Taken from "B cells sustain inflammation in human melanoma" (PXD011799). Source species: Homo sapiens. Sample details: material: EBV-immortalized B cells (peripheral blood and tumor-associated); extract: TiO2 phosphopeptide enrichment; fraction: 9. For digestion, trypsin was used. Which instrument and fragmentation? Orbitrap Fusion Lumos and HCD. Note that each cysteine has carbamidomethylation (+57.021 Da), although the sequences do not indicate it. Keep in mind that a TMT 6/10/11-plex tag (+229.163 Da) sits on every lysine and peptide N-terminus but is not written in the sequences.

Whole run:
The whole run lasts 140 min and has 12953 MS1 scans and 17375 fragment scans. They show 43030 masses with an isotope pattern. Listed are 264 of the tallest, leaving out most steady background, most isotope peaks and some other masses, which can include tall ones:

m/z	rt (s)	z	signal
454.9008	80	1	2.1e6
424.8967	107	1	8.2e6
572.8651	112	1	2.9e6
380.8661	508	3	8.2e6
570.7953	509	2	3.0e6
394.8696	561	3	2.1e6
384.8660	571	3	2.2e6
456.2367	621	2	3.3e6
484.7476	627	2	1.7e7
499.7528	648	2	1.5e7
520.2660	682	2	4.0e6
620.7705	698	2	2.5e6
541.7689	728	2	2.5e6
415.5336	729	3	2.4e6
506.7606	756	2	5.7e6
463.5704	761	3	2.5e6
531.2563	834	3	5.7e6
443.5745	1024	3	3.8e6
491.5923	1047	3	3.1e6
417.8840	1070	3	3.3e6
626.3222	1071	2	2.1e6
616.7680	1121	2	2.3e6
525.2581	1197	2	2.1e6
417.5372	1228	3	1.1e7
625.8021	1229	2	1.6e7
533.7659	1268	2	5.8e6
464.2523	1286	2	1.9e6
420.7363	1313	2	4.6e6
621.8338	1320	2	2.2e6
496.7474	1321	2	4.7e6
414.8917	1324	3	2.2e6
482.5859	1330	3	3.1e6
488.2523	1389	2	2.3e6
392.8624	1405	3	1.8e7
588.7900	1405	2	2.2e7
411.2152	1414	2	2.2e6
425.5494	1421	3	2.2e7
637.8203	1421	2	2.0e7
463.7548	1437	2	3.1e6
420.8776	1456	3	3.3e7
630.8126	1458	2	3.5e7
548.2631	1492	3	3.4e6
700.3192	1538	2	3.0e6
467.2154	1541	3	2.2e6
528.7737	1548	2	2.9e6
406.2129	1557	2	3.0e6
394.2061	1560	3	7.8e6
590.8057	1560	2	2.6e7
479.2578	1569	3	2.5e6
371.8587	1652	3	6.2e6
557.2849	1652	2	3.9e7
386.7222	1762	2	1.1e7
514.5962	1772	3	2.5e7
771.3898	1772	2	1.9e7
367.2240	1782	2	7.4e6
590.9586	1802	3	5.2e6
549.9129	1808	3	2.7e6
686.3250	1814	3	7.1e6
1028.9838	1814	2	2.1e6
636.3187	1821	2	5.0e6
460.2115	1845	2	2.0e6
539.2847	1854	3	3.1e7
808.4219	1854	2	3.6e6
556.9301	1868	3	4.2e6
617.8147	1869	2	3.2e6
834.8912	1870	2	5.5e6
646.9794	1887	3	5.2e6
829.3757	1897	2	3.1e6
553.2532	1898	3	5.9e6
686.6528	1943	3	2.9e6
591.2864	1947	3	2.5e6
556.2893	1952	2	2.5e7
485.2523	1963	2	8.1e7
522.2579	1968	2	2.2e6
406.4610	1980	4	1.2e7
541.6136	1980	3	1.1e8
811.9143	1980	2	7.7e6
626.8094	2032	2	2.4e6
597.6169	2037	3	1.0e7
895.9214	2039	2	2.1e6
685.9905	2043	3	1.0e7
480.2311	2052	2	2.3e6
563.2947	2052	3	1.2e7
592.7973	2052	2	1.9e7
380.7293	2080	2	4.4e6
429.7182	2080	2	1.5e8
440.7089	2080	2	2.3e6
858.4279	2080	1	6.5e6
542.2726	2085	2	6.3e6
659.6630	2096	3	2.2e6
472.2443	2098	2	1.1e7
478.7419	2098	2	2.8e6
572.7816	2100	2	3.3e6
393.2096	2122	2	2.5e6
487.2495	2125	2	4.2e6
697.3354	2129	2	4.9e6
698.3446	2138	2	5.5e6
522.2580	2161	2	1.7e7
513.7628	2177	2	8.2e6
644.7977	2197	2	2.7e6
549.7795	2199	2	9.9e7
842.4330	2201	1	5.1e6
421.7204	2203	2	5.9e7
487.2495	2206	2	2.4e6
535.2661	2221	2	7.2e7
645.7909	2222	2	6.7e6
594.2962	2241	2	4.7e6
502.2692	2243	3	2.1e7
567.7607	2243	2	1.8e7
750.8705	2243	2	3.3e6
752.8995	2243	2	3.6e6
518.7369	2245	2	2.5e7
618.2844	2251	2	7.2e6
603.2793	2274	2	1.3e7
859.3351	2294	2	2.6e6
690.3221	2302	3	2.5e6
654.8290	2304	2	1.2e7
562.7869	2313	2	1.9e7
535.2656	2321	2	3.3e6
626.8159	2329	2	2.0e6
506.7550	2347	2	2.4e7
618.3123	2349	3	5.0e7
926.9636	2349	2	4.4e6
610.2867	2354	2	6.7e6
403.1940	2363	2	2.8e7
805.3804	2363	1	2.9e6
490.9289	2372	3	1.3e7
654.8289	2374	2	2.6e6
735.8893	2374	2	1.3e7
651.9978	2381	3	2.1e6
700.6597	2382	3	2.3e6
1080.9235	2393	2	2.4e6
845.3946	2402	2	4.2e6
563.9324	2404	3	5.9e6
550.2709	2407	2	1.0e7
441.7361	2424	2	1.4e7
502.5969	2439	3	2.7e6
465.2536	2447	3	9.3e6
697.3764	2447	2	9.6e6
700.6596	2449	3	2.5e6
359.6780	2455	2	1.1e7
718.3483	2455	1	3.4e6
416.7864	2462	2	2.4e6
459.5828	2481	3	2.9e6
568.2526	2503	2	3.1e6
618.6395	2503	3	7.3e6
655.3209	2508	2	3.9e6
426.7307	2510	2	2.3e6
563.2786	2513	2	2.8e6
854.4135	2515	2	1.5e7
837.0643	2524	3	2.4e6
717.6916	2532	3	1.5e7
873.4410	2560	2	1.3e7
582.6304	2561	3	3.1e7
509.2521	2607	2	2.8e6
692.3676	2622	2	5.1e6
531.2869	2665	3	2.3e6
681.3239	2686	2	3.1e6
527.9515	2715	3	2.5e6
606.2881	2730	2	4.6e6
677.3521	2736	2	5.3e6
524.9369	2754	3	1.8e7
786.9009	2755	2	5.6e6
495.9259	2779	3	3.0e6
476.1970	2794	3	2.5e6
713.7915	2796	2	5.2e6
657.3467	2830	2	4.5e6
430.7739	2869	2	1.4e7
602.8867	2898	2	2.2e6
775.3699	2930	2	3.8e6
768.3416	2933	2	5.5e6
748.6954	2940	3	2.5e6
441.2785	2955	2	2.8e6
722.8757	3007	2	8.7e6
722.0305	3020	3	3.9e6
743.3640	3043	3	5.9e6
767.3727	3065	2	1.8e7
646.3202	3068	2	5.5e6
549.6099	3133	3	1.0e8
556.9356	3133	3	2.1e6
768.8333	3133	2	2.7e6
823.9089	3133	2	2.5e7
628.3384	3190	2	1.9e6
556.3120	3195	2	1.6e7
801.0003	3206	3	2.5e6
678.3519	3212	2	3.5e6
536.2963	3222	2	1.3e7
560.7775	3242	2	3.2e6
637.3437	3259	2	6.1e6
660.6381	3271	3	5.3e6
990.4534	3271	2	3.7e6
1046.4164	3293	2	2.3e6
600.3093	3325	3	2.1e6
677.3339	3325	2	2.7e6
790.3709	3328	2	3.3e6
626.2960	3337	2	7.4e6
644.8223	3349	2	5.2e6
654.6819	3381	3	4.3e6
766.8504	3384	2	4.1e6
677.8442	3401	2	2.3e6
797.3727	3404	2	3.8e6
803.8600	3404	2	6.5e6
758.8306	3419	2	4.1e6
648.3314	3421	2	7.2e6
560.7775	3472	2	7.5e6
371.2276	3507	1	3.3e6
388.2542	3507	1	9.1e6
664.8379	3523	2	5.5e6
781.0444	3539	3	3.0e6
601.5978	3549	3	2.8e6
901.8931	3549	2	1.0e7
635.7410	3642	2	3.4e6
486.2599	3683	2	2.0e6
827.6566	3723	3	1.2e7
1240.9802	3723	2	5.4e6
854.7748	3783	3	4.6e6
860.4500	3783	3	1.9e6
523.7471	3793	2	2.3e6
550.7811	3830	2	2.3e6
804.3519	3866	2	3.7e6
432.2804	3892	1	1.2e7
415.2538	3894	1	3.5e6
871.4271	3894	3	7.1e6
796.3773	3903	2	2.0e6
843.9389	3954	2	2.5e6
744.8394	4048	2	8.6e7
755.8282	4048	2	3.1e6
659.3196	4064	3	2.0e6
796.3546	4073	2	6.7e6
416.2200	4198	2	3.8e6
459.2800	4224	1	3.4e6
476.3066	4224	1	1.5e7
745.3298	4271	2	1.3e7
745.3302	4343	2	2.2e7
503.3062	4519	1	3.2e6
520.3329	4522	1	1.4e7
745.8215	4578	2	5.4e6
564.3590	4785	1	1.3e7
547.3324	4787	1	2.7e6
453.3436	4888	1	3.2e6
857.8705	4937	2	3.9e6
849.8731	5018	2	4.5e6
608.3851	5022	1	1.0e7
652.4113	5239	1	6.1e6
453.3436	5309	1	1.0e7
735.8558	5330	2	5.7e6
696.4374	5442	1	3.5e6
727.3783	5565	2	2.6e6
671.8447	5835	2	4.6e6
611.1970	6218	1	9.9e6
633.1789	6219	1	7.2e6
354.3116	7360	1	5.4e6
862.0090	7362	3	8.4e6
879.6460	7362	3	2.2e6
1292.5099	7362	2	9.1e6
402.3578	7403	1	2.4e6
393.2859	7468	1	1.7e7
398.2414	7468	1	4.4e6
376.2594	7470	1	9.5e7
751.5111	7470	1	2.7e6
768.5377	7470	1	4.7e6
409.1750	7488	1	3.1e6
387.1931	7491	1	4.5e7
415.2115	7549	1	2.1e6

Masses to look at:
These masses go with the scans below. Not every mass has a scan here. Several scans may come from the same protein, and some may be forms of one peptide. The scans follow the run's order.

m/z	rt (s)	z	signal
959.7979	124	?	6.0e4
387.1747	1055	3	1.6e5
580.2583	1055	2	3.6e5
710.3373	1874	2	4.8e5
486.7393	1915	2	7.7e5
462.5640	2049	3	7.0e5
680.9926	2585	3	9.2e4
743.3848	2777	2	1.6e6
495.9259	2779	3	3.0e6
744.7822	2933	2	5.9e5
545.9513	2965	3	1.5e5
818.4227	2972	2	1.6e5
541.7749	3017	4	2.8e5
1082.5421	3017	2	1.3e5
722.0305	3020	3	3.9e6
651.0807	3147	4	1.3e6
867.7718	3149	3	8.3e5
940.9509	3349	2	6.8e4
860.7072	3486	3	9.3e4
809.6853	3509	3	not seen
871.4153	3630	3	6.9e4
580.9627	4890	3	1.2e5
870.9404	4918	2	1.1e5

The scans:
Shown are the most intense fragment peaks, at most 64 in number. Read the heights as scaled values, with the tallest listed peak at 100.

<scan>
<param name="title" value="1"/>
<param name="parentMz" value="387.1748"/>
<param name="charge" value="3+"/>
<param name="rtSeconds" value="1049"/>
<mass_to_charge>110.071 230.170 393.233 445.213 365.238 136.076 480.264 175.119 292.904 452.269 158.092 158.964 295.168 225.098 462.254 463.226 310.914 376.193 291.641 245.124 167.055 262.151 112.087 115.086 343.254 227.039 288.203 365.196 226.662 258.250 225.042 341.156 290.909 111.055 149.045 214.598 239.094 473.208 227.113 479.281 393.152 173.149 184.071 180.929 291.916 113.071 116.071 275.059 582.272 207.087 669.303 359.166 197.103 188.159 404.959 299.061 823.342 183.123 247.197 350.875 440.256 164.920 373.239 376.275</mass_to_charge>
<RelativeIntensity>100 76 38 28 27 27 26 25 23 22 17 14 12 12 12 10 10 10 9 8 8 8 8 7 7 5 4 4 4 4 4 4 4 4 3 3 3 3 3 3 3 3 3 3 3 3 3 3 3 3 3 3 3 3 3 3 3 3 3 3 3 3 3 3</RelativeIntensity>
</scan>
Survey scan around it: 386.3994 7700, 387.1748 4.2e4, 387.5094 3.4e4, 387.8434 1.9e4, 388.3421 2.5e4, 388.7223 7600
Identified fragments:
175.119	y1 +R
262.151	y2 +S
376.193	y3 +N
393.233	b1 +Y
480.264	b2 +S
158.092	y1-NH3
245.124	y2-NH3
359.166	y3-NH3
445.213	y4-H3PO4
582.272	y5-H3PO4
291.641	y5-H3PO4^2
669.303	y6-H3PO4
462.254	b2-H2O
365.238	a1
452.269	a2
197.103	internal-SH-CO
207.087	internal-SH-H2O
225.098	internal-SH
110.071	H immonium
112.087	R-NH3 immonium
136.076	Y immonium
230.170	intact tag
Rank 1: YSHS[+79.9663]NSR
P(correct): 0.99
Next best: none close

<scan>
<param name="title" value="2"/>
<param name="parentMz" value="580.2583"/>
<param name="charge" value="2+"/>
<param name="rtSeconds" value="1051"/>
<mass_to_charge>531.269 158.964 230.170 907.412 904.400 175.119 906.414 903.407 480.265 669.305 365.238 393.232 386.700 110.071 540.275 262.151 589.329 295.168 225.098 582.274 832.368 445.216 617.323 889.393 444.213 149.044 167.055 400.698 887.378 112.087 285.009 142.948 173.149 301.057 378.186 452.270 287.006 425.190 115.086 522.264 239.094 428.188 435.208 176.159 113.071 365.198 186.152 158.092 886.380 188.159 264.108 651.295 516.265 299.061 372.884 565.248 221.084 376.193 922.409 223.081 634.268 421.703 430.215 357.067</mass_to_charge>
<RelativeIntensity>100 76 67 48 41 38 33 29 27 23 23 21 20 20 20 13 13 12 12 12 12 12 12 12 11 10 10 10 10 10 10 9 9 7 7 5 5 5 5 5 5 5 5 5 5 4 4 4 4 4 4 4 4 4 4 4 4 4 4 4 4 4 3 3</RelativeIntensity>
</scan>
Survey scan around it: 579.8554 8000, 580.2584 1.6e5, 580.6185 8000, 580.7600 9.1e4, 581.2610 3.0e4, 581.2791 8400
Same neutral mass as scan 1, in a different charge state and at about the same time. The peaks in common include that scan's b1, b2, y1, y2 and y3.
Identified fragments:
175.119	y1 +R
262.151	y2 +S
376.193	y3 +N
393.232	b1 +Y
480.265	b2 +S
617.323	b3 +H
158.092	y1-NH3
445.216	y4-H3PO4
582.274	y5-H3PO4
669.305	y6-H3PO4
400.698	b5-H3PO4^2
444.213	b6-H3PO4^2
365.238	a1
452.270	a2
589.329	a3
531.269	parent-H3PO4^2
110.071	H immonium
112.087	R-NH3 immonium
230.170	intact tag
Rank 1: YSHS[+79.9663]NSR
P(correct): 0.99
Next best: none close

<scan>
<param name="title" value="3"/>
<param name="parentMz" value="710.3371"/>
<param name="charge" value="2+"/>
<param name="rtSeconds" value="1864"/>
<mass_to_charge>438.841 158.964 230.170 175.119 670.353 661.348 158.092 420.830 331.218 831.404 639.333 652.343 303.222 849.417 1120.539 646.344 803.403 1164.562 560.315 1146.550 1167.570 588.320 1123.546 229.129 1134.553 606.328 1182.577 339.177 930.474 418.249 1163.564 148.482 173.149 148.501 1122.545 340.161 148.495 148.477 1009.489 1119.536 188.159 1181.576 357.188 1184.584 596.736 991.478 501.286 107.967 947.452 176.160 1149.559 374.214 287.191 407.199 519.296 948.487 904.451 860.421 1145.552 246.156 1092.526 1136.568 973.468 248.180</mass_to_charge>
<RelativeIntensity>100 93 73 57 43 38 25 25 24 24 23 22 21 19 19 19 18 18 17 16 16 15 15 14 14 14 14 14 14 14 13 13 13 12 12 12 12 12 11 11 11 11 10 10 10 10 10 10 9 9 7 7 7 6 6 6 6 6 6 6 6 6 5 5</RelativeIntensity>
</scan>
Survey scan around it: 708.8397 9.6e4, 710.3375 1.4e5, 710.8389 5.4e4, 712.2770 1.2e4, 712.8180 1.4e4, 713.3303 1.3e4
Identified fragments:
175.119	y1 +R
246.156	y2 +A
374.214	y3 +Q
560.315	y5 +SV
331.218	b1 +T
418.249	b2 +S
519.296	b3 +T
606.328	b4 +S
158.092	y1-NH3
229.129	y2-NH3
357.188	y3-NH3
803.403	y8-H3PO4
904.451	y9-H3PO4
991.478	y10-H3PO4
501.286	b3-H2O
588.320	b4-H2O
849.417	b7-H3PO4
948.487	b8-H3PO4
303.222	a1
661.348	parent-H3PO4^2
230.170	intact tag
Rank 1: TSTSSS[+79.9663]SVQAR
P(correct): 0.80
Next best: TSTSS[+79.9663]SSVQAR - 0.15

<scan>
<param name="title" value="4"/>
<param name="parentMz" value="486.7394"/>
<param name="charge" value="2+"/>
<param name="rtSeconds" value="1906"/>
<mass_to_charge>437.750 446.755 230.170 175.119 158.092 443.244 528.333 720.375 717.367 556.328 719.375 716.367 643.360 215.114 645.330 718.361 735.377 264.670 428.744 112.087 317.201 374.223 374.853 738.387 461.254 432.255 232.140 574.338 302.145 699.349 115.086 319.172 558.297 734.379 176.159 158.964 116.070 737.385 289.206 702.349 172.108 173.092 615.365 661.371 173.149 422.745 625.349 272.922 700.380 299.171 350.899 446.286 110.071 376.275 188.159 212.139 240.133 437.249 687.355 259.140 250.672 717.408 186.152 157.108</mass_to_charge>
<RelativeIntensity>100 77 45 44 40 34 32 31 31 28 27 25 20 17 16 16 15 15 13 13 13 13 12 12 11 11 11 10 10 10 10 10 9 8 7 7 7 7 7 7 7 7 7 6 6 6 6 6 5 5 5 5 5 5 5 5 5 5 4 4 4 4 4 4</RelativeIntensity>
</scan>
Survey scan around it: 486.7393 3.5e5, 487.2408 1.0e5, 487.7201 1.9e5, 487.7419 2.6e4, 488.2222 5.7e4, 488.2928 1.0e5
Identified fragments:
175.119	y1 +R
232.140	y2 +G
319.172	y3 +S
432.255	y4 +L
317.201	b1 +S
374.223	b2 +G
157.108	y1-H2O
158.092	y1-NH3
215.114	y2-NH3
302.145	y3-NH3
558.297	y6-H3PO4
443.244	b3-H3PO4
556.328	b4-H3PO4
643.360	b5-H3PO4
700.380	b6-H3PO4
289.206	a1
437.750	parent-H3PO4^2
112.087	R-NH3 immonium
230.170	intact tag
Rank 1: SGS[+79.9663]LSGR
P(correct): 0.98
Next best: none close

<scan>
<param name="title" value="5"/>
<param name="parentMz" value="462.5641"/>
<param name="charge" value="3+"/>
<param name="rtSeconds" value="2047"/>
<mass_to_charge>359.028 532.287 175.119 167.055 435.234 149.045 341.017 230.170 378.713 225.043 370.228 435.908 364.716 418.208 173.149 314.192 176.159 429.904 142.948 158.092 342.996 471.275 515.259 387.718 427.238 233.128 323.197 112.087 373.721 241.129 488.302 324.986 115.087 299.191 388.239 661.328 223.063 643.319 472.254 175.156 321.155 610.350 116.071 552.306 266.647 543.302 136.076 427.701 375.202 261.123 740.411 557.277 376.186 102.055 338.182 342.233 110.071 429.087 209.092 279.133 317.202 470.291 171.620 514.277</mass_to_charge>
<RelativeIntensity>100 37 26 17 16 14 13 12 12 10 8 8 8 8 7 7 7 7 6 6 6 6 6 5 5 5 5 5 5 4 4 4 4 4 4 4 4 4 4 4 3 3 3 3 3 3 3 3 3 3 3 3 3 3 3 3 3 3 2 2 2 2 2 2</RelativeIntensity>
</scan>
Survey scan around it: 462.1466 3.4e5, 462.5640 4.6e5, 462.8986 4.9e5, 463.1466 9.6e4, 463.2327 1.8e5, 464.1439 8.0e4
Identified fragments:
175.119	y1 +R
338.182	y2 +Y
435.234	y3 +P
532.287	y4 +P
266.647	y4^2
661.328	y5 +E
317.202	b1 +S
388.239	b2 +A
427.701	b5^2 +T[+79.9663]RE
158.092	y1-NH3
321.155	y2-NH3
418.208	y3-NH3
514.277	y4-H2O
515.259	y4-NH3
643.319	y5-H2O
370.228	b2-H2O
471.275	b3-H3PO4
314.192	b4-H3PO4^2
378.713	b5-H3PO4^2
427.238	b6-H3PO4^2
429.904	parent-H3PO4^3
102.055	E immonium
112.087	R-NH3 immonium
136.076	Y immonium
230.170	intact tag
Rank 1: SAT[+79.9663]REPPYR
P(correct): 0.90
Next best: S[+79.9663]ATREPPYR - 0.05

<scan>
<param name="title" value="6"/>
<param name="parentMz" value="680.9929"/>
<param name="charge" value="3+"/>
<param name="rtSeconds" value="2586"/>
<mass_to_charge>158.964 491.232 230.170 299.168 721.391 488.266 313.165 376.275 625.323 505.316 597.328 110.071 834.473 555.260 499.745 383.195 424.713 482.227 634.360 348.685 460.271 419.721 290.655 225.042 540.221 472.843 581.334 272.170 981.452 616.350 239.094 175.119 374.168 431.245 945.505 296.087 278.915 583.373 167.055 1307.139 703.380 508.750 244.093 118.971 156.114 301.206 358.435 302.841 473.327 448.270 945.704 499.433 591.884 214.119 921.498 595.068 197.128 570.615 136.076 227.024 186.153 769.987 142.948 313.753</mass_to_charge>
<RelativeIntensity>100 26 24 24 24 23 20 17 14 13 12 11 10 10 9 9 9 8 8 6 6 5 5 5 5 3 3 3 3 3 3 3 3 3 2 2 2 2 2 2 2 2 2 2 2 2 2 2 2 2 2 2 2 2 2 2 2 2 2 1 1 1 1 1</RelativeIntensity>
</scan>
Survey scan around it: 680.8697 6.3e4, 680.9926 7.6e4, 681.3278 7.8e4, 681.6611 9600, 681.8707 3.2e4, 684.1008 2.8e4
Identified fragments:
376.275	y1 +K
505.316	y2 +E
634.360	y3 +E
721.391	y4 +S
834.473	y5 +L
431.245	b2 +SN
488.266	b3 +G
625.323	b4 +H
313.165	b4^2
348.685	b5^2 +A
540.221	b8^2 +S[+79.9663]TD
616.350	y3-H2O
703.380	y4-H2O
945.505	y6-NH3
383.195	b6-H3PO4^2
981.452	b8-H3PO4
491.232	b8-H3PO4^2
555.260	b9-H3PO4^2
460.271	a3
597.328	a4
244.093	internal-DQ
110.071	H immonium
230.170	intact tag
Rank 1: SNGHAS[+79.9663]TDQLSEEK
P(correct): 0.95
Next best: none close

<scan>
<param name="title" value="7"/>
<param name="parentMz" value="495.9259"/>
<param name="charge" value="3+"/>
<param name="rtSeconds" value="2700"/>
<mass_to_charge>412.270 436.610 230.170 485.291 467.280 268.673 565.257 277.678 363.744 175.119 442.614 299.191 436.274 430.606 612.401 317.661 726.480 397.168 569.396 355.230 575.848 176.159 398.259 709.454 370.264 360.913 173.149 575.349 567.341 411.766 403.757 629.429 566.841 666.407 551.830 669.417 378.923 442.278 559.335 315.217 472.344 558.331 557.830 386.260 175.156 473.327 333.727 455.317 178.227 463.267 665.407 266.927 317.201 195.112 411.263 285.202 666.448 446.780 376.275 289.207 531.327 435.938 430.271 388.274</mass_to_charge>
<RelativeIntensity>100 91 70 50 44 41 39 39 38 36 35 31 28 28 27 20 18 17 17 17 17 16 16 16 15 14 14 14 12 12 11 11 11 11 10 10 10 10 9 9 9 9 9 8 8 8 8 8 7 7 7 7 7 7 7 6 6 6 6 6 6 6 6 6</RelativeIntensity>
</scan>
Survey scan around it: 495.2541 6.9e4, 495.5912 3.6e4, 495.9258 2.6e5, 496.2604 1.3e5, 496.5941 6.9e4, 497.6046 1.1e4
Identified fragments:
175.119	y1 +R
629.429	y3 +PK
315.217	y3^2
726.480	y4 +P
363.744	y4^2
412.270	y5^2 +P
397.168	b1 +S[+79.9663]
612.401	y3-NH3
709.454	y4-NH3
355.230	y4-NH3^2
403.757	y5-NH3^2
446.780	y6-H3PO4^2
398.259	b2-H3PO4
565.257	b3-H3PO4
463.267	parent-H3PO4^3
230.170	intact tag
Rank 1: S[+79.9663]VS[+79.9663]PPPKR
P(correct): 0.99
Next best: none close

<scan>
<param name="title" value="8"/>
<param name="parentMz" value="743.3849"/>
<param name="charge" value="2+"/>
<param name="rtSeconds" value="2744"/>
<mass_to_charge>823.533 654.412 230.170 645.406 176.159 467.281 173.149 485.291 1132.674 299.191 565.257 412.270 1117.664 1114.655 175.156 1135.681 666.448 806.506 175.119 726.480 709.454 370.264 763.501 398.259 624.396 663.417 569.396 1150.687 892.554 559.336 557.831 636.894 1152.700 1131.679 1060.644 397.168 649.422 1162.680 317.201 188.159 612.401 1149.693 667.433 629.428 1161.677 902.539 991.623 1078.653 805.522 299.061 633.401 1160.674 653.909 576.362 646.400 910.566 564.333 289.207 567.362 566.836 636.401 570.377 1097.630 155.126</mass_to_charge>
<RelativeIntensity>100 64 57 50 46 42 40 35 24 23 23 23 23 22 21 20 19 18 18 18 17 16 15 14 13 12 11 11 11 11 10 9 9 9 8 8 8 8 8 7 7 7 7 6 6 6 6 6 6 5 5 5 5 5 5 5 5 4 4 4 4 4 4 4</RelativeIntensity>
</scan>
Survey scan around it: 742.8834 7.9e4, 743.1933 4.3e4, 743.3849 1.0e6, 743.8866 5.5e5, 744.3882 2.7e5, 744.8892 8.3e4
Same neutral mass as scan 7, in a different charge state. Recurring here: scan 7's b1, y1, y3, y4 and y5^2.
Identified fragments:
175.119	y1 +R
629.428	y3 +PK
726.480	y4 +P
823.533	y5 +P
412.270	y5^2
397.168	b1 +S[+79.9663]
612.401	y3-NH3
709.454	y4-NH3
806.506	y5-NH3
892.554	y6-H3PO4
991.623	y7-H3PO4
398.259	b2-H3PO4
565.257	b3-H3PO4
649.422	internal-PPPK
230.170	intact tag
Rank 1: S[+79.9663]VS[+79.9663]PPPKR
P(correct): 0.99
Next best: none close

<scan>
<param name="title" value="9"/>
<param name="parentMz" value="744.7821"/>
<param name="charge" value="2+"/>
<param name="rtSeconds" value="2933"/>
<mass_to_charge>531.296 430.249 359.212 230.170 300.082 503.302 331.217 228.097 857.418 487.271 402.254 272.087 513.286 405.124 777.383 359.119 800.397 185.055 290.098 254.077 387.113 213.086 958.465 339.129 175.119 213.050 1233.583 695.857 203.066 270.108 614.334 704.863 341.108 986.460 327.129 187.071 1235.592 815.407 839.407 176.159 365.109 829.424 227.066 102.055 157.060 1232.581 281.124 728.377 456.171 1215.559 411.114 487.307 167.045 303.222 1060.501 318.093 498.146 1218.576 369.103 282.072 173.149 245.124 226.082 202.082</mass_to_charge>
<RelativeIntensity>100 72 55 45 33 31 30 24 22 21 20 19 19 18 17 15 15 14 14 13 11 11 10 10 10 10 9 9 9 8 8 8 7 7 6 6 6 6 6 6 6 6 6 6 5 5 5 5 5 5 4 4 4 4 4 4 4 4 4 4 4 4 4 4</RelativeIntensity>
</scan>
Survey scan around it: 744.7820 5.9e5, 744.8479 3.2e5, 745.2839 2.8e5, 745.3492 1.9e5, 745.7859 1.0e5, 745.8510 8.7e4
Identified fragments:
359.212	b1 +E
430.249	b2 +A
531.296	b3 +T
800.397	b6 +PDG
857.418	b7 +G
986.460	b8 +E
203.066	y2-H3PO4
290.098	y3-H3PO4
405.124	y4-H3PO4
513.286	b3-H2O
839.407	b7-H2O
331.217	a1
402.254	a2
503.302	a3
829.424	a7
958.465	a8
187.071	internal-GE
213.086	internal-PD
270.108	internal-PDG
300.082	internal-DSD-H2O
318.093	internal-DSD
327.129	internal-PDGG
359.119	internal-DGGE
456.171	internal-PDGGE
102.055	E immonium
230.170	intact tag
Rank 1: EATPDGGEDSDS[+79.9663]
P(correct): 0.85
Next best: EATPDGGEDS[+79.9663]DS - 0.15

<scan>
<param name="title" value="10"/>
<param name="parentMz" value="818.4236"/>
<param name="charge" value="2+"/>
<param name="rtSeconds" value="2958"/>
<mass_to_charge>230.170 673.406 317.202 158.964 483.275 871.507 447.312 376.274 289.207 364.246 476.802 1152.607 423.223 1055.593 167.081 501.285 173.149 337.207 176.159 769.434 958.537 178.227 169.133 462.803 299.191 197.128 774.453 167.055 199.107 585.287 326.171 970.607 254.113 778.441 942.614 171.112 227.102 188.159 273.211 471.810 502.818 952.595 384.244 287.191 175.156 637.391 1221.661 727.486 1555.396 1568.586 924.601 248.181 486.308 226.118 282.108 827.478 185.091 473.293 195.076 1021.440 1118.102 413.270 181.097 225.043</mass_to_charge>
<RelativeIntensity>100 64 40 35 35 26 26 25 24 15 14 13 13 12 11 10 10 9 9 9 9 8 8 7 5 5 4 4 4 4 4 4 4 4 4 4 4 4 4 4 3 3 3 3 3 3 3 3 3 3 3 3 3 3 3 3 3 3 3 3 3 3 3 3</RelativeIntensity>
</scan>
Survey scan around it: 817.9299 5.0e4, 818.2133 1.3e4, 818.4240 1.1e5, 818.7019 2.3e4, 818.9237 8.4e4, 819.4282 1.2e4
Identified fragments:
376.274	y1 +K
447.312	y2 +A
673.406	y4 +PE
774.453	y5 +T
871.507	y6 +P
958.537	y7 +S
1055.593	y8 +P
317.202	b1 +S
1221.661	y10-H3PO4
483.275	b3-H3PO4
289.207	a1
769.434	parent-H3PO4^2
167.081	internal-PS-H2O
171.112	internal-PT-CO
181.097	internal-PT-H2O
185.091	internal-PS
199.107	internal-PT
227.102	internal-PE
230.170	intact tag
Rank 1: SPS[+79.9663]PSPTPEAK
P(correct): 0.95
Next best: none close

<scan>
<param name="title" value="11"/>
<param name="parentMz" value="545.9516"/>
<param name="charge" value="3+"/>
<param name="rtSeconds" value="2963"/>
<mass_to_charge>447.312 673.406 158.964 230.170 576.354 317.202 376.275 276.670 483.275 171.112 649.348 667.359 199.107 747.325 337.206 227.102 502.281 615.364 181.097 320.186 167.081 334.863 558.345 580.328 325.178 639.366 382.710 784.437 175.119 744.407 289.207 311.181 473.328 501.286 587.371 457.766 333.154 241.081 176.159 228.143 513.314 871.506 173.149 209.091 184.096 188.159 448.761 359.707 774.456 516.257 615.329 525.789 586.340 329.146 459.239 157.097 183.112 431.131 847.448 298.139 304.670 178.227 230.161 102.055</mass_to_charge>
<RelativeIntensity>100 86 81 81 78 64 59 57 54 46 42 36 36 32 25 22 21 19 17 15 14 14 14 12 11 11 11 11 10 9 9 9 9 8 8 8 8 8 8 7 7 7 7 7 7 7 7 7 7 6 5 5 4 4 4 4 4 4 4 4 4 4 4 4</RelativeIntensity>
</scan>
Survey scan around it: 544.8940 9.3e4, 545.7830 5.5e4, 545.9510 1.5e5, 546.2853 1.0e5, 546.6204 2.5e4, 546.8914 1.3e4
The same neutral mass as scan 10, at another charge and at about the same time. A modification may sit on another residue here, which would move the fragments between the two sites. The peaks in common include scan 10's b1, y1, y2, y4, y5 and y6.
Identified fragments:
376.275	y1 +K
447.312	y2 +A
576.354	y3 +E
673.406	y4 +P
337.206	y4^2
774.456	y5 +T
871.506	y6 +P
317.202	b1 +S
501.286	b3 +PS
558.345	y3-H2O
483.275	b3-H2O
580.328	b4-H2O
667.359	b5-H3PO4
747.325	b5-H2O
289.207	a1
171.112	internal-PT-CO
181.097	internal-PT-H2O
199.107	internal-PT
209.091	internal-PE-H2O
227.102	internal-PE
298.139	internal-PEA
102.055	E immonium
230.170	intact tag
Rank 1: SPSPS[+79.9663]PTPEAK
P(correct): 0.50
Next best: SPS[+79.9663]PSPTPEAK - 0.45

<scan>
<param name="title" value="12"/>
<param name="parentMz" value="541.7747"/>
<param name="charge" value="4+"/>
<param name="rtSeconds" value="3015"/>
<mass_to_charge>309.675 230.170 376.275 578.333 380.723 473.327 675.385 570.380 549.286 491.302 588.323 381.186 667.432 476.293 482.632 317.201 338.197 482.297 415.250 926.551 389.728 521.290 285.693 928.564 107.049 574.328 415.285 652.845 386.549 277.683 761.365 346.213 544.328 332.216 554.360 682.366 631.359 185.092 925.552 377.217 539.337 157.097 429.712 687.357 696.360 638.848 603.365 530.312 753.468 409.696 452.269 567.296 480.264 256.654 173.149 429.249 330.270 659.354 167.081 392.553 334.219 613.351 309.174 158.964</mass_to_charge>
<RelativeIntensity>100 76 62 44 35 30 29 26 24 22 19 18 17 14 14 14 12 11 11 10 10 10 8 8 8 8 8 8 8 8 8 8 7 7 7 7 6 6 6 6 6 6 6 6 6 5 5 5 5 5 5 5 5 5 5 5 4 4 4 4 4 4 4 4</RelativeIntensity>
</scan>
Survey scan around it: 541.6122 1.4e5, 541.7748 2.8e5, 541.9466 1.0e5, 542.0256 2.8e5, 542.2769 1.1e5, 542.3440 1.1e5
Identified fragments:
376.275	y1 +K
491.302	y2 +D
578.333	y3 +S
675.385	y4 +P
338.197	y4^2
317.201	b1 +S
480.264	b2 +Y
549.286	b3-H3PO4
761.365	b5-H3PO4
588.323	b7-H3PO4^2
652.845	b8-H3PO4^2
696.360	b9-H3PO4^2
452.269	a2
530.312	internal-DGK
544.328	internal-GKE
631.359	internal-GKES
659.354	internal-DGKE
230.170	intact tag
Rank 1: SYS[+79.9663]PDGKESPSDK
P(correct): 0.98
Next best: none close

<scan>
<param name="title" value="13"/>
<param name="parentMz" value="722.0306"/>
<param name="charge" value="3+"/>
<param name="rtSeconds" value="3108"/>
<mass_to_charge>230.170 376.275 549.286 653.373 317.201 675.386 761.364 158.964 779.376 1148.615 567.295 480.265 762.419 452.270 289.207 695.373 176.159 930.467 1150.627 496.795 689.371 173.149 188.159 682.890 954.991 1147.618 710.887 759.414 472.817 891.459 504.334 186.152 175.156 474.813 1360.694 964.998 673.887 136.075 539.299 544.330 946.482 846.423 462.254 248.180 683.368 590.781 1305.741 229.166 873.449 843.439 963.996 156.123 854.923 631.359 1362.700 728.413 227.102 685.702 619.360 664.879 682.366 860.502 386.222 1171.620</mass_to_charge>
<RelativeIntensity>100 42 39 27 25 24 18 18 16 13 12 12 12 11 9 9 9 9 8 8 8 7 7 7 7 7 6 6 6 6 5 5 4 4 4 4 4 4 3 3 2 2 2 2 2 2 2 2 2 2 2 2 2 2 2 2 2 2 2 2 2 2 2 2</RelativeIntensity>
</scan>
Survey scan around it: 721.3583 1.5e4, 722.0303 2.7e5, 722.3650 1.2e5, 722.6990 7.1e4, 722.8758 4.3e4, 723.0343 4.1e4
Same neutral mass as scan 12, in a different charge state, but 2 min later. The peaks in common include scan 12's b1, b2, y1 and y4.
Identified fragments:
376.275	y1 +K
675.386	y4 +PSD
762.419	y5 +S
891.459	y6 +E
1305.741	y8 +GK
653.373	y8^2
710.887	y9^2 +D
759.414	y10^2 +P
317.201	b1 +S
480.265	b2 +Y
873.449	y6-H2O
462.254	b2-H2O
549.286	b3-H3PO4
761.364	b5-H3PO4
289.207	a1
452.270	a2
689.371	parent-H3PO4^3
544.330	internal-GKE
631.359	internal-GKES
843.439	internal-PDGKES
136.075	Y immonium
230.170	intact tag
Rank 1: SYS[+79.9663]PDGKESPSDK
P(correct): 0.99
Next best: none close

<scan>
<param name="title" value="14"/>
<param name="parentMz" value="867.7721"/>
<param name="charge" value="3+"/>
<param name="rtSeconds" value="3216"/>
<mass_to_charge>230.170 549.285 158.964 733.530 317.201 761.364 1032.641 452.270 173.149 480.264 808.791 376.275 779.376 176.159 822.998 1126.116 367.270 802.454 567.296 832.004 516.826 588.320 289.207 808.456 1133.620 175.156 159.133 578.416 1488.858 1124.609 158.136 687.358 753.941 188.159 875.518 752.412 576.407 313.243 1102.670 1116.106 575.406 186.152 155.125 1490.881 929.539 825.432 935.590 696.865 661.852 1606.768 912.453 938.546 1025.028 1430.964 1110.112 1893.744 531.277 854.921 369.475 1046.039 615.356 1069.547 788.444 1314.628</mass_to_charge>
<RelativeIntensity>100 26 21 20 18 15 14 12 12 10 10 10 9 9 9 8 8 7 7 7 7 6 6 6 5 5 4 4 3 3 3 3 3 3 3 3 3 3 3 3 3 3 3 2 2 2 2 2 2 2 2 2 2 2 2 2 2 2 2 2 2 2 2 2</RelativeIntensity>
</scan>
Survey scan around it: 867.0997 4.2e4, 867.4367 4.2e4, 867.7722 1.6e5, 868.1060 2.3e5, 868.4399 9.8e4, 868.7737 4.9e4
Against scan 13, the neutral mass is about 437.22 Da heavier. The peaks in common include that scan's b1, b2 and y1.
Identified fragments:
376.275	y1 +K
733.530	y2 +K
367.270	y2^2
935.590	y4 +SD
1032.641	y5 +P
516.826	y5^2
317.201	b1 +S
480.264	b2 +Y
822.998	y9-H3PO4^2
549.285	b3-H3PO4
761.364	b5-H3PO4
588.320	b7-H3PO4^2
289.207	a1
452.270	a2
230.170	intact tag
Rank 1: SYS[+79.9663]PDGKES[+79.9663]PSDKK
P(correct): 0.99
Next best: none close

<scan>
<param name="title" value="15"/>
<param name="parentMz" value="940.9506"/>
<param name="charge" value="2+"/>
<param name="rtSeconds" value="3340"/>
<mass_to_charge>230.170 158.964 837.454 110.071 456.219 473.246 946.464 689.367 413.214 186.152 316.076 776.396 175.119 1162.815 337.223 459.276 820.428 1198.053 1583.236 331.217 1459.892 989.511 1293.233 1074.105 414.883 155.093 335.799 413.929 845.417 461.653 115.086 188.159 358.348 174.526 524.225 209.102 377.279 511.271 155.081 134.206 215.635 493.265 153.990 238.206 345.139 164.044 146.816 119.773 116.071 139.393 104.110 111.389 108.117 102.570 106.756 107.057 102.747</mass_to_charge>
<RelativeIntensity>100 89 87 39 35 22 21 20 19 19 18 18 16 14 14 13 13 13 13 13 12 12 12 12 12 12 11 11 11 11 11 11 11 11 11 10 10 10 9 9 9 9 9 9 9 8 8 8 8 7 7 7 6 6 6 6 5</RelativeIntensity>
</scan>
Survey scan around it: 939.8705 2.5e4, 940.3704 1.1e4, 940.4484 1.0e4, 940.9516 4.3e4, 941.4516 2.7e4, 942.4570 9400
Identified fragments:
175.119	y1 +R
473.246	y5
837.454	y9
331.217	b1 +T
459.276	b2 +Q
689.367	b4 +TE
776.396	b5 +S
456.219	y5-NH3
820.428	y9-NH3
845.417	b6-H2O
946.464	b7-H3PO4
230.170	intact tag
Rank 1: TQTESST[+79.9663]PPGIPGGSR
P(correct): 0.45
Next best: TQTESS[+79.9663]TPPGIPGGSR - 0.40

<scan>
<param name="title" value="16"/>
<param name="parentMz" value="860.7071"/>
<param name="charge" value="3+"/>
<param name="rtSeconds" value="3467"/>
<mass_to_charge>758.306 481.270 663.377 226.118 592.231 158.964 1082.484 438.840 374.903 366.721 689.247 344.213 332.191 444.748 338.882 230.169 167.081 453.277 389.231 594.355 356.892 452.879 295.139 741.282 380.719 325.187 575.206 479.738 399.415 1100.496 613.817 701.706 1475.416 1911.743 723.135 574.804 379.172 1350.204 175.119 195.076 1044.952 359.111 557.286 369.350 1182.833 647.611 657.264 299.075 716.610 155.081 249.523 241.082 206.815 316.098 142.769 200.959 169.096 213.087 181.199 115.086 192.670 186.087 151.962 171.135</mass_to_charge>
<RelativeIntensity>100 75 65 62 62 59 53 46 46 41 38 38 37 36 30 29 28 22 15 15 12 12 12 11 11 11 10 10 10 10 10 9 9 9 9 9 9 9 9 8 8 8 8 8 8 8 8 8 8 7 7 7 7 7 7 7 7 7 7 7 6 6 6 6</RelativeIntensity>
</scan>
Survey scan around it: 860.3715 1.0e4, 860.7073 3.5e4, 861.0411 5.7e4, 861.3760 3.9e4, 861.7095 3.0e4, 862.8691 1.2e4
Identified fragments:
175.119	y1 +R
592.231	y4 +PCC
344.213	b1 +N
481.270	b2 +H
594.355	b3 +L
575.206	y4-NH3
758.306	y6-H3PO4
1082.484	y9-H3PO4
663.377	b4-H3PO4
332.191	b4-H3PO4^2
380.719	b5-H3PO4^2
444.748	b6-H3PO4^2
453.277	a2
186.087	internal-QG
226.118	internal-PQ
325.187	internal-PQV
230.169	intact tag
Rank 1: NHLS[+79.9663]PQQGGATPQVPS[+79.9663]PCCR
P(correct): 0.98
Next best: none close

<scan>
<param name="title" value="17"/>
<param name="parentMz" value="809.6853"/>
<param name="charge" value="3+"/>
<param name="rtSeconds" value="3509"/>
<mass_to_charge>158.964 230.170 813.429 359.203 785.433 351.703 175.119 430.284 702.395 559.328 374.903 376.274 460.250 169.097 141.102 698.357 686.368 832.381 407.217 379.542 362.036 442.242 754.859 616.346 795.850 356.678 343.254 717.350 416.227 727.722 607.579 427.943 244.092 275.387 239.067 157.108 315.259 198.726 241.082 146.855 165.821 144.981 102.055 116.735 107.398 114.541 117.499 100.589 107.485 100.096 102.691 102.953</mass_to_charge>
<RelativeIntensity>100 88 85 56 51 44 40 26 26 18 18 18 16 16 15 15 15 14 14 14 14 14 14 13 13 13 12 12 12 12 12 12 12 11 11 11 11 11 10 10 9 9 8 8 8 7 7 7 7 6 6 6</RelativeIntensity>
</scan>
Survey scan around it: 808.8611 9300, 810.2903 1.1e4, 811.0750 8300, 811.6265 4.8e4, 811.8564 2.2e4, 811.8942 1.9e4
Identified fragments:
175.119	y1 +R
359.203	y3 +PS
460.250	y4 +T
717.350	y6 +QE
832.381	y7 +D
343.254	b1 +L
430.284	b2 +S
559.328	b3 +E
616.346	b4 +G
157.108	y1-H2O
442.242	y4-H2O
813.429	b6-H3PO4
315.259	a1
102.055	E immonium
230.170	intact tag
Rank 1: LSEGS[+79.9663]QPAEEEEDQETPSR
P(correct): 0.99
Next best: none close

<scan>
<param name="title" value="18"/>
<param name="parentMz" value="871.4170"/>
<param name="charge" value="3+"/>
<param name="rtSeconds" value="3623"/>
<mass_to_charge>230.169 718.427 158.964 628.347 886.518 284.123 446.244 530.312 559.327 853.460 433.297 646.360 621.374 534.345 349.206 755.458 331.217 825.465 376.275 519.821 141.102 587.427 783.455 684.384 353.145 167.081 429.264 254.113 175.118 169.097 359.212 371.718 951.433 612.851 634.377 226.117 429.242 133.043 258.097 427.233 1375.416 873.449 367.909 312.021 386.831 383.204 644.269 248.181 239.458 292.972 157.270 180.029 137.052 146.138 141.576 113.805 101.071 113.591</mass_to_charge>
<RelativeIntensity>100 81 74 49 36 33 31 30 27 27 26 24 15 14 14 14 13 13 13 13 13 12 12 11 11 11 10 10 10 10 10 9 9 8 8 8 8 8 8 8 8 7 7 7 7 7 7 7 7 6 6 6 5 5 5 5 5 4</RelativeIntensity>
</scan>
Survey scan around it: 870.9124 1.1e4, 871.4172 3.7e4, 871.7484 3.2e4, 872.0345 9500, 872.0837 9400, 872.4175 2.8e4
Identified fragments:
376.275	y1 +K
433.297	y2 +G
534.345	y3 +T
621.374	y4 +S
718.427	y5 +P
886.518	y7 +PA
359.212	b1 +E
446.244	b2 +S
559.327	b3 +I
951.433	b6 +S[+79.9663]PQ
628.347	b4-H3PO4
853.460	b6-H3PO4
331.217	a1
284.123	internal-PAD
101.071	Q immonium
133.043	C(cam) immonium
230.169	intact tag
Rank 1: ESIS[+79.9663]PQPADSACSSPAPSTGK
P(correct): 0.95
Next best: none close

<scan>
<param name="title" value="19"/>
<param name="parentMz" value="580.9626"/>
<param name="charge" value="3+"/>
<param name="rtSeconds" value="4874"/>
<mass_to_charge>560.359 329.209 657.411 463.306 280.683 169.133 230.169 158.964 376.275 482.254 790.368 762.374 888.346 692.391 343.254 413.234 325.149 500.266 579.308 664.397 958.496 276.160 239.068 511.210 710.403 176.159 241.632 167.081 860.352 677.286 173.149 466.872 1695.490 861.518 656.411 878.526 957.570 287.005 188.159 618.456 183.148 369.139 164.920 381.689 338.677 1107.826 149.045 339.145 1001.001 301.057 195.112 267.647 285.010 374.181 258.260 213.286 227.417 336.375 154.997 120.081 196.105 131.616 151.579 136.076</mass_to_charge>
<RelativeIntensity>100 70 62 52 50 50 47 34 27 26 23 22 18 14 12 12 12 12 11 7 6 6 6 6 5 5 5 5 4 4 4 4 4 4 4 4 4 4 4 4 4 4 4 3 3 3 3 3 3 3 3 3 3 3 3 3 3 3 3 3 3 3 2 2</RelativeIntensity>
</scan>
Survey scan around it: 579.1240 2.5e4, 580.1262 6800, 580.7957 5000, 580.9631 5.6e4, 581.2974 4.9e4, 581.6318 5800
Identified fragments:
376.275	y1 +K
463.306	y2 +S
560.359	y3 +P
280.683	y3^2
657.411	y4 +P
329.209	y4^2
511.210	b2 +S[+79.9663]N
888.346	b5 +S[+79.9663]PL
413.234	b2-H3PO4
677.286	b4-H3PO4
790.368	b5-H3PO4
860.352	a5
195.112	internal-PP
230.169	intact tag
Rank 1: S[+79.9663]NS[+79.9663]PLPVPPSK
P(correct): 0.99
Next best: none close

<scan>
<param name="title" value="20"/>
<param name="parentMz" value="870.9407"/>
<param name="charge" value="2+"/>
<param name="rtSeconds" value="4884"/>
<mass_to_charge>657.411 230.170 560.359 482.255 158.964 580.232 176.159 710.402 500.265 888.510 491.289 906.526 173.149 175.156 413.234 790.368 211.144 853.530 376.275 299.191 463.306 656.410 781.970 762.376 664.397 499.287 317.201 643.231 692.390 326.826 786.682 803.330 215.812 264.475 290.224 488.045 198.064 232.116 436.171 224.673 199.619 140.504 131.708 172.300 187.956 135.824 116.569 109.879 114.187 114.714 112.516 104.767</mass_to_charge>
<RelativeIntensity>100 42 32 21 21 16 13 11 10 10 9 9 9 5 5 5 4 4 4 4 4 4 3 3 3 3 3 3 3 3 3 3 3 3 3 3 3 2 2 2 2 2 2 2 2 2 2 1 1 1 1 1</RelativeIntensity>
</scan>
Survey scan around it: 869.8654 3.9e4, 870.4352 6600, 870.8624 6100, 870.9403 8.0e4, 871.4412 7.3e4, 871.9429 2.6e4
Same neutral mass as scan 19, in a different charge state and at about the same time. The peaks in common include scan 19's y1, y2, y3 and y4.
Identified fragments:
376.275	y1 +K
463.306	y2 +S
560.359	y3 +P
657.411	y4 +P
853.530	y6 +PV
413.234	b2-H3PO4
580.232	b3-H3PO4
790.368	b5-H3PO4
211.144	internal-PL
230.170	intact tag
Rank 1: S[+79.9663]NS[+79.9663]PLPVPPSK
P(correct): 0.99
Next best: none close

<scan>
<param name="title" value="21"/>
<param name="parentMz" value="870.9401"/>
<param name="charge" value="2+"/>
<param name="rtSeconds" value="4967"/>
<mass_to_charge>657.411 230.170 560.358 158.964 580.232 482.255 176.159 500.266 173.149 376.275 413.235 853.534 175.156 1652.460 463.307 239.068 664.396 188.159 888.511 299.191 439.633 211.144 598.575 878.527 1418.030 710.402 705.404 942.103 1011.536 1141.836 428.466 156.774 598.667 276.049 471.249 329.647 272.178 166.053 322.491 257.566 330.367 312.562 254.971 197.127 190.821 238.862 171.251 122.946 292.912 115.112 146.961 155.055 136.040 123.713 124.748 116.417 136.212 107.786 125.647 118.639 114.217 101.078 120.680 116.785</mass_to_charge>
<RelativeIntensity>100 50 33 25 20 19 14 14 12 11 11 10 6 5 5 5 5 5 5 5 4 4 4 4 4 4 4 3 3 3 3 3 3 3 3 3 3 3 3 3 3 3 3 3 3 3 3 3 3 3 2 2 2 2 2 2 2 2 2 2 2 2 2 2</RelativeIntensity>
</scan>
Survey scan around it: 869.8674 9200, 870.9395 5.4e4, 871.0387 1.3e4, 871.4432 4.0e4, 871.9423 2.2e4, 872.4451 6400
The same neutral mass as scan 19, at another charge, but 2 min later. Shared peaks include that scan's y1, y2, y3 and y4.
Identified fragments:
376.275	y1 +K
463.307	y2 +S
560.358	y3 +P
657.411	y4 +P
853.534	y6 +PV
413.235	b2-H3PO4
580.232	b3-H3PO4
230.170	intact tag
Rank 1: S[+79.9663]NS[+79.9663]PLPVPPSK
P(correct): 0.99
Next best: none close

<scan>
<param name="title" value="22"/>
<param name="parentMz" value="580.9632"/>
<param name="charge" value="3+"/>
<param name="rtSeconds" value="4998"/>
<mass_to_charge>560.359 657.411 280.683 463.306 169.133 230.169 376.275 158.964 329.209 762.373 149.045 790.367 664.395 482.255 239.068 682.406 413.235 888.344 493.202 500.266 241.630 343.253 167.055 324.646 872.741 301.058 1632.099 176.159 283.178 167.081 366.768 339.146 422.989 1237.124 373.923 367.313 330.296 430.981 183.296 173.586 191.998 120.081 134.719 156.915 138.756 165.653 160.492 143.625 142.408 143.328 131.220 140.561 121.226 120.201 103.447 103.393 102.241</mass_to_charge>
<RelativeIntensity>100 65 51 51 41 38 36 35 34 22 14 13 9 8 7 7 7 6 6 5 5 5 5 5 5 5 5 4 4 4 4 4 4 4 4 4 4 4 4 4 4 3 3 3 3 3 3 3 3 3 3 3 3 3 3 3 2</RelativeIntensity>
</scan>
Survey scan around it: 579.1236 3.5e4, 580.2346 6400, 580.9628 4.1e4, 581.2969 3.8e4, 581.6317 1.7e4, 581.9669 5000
Same neutral mass as scan 20, in a different charge state, but 2 min later. Recurring here: scan 20's y1, y2, y3 and y4.
Identified fragments:
376.275	y1 +K
463.306	y2 +S
560.359	y3 +P
280.683	y3^2
657.411	y4 +P
329.209	y4^2
888.344	b5
413.235	b2-H3PO4
493.202	b2-H2O
790.367	b5-H3PO4
230.169	intact tag
Rank 1: S[+79.9663]NS[+79.9663]PLPVPPSK
P(correct): 0.99
Next best: none close

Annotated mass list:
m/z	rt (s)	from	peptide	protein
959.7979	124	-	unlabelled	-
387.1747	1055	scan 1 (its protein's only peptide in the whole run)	YSHS[+79.9663]NSR	ELP1 (rests on one peptide)
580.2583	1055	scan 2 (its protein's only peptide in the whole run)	YSHS[+79.9663]NSR	ELP1 (rests on one peptide)
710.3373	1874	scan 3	TSTSSS[+79.9663]SVQAR (site uncertain)	ACIN1
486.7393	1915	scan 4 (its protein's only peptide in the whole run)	SGS[+79.9663]LSGR	PKN1 (rests on one peptide)
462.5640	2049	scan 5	SAT[+79.9663]REPPYR (site uncertain)	MATR3
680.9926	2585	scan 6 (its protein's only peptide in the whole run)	SNGHAS[+79.9663]TDQLSEEK	RAB27A (rests on one peptide)
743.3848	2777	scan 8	S[+79.9663]VS[+79.9663]PPPKR	SRSF6
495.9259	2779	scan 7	S[+79.9663]VS[+79.9663]PPPKR	SRSF6
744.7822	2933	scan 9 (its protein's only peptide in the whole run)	EATPDGGEDSDS[+79.9663] (site uncertain)	DTNBP1 (rests on one peptide)
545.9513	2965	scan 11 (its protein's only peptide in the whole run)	SPSPS[+79.9663]PTPEAK (site uncertain)	SMARCC2 (rests on one peptide)
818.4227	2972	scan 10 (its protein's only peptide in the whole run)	SPS[+79.9663]PSPTPEAK	SMARCC2 (rests on one peptide)
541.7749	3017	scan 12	SYS[+79.9663]PDGKESPSDK	MATR3
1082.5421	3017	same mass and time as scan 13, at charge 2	SYS[+79.9663]PDGKESPSDK	MATR3
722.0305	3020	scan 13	SYS[+79.9663]PDGKESPSDK	MATR3
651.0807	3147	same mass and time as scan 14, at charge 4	SYS[+79.9663]PDGKES[+79.9663]PSDKK	MATR3
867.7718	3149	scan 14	SYS[+79.9663]PDGKES[+79.9663]PSDKK	MATR3
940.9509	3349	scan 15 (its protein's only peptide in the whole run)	TQTESST[+79.9663]PPGIPGGSR (site uncertain)	PDPK1 (or a close relative) (rests on one peptide)
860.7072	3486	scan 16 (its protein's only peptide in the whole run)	NHLS[+79.9663]PQQGGATPQVPS[+79.9663]PCCR	SENP3 (rests on one peptide)
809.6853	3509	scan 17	LSEGS[+79.9663]QPAEEEEDQETPSR	ACIN1
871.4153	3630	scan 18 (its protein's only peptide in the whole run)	ESIS[+79.9663]PQPADSACSSPAPSTGK	SENP6 (rests on one peptide)
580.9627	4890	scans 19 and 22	S[+79.9663]NS[+79.9663]PLPVPPSK	SRSF6
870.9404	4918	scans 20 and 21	S[+79.9663]NS[+79.9663]PLPVPPSK	SRSF6

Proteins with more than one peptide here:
- Scans 3 and 17: 2 peptides of Apoptotic chromatin condensation inducer in the nucleus (ACIN1, Q9UKV3). These scans cover residues 239-257 and 697-707 of its 1341 residues.
- Scans 5, 12, 13 and 14: 3 peptides of Matrin-3 (MATR3, P43243). These scans cover residues 164-172 and 596-609 of its 847 residues.
- Scans 7, 8, 19, 20, 21 and 22: 2 peptides of Serine/arginine-rich splicing factor 6 (SRSF6, Q13247). These scans cover residues 301-311 and 314-321 of its 344 residues.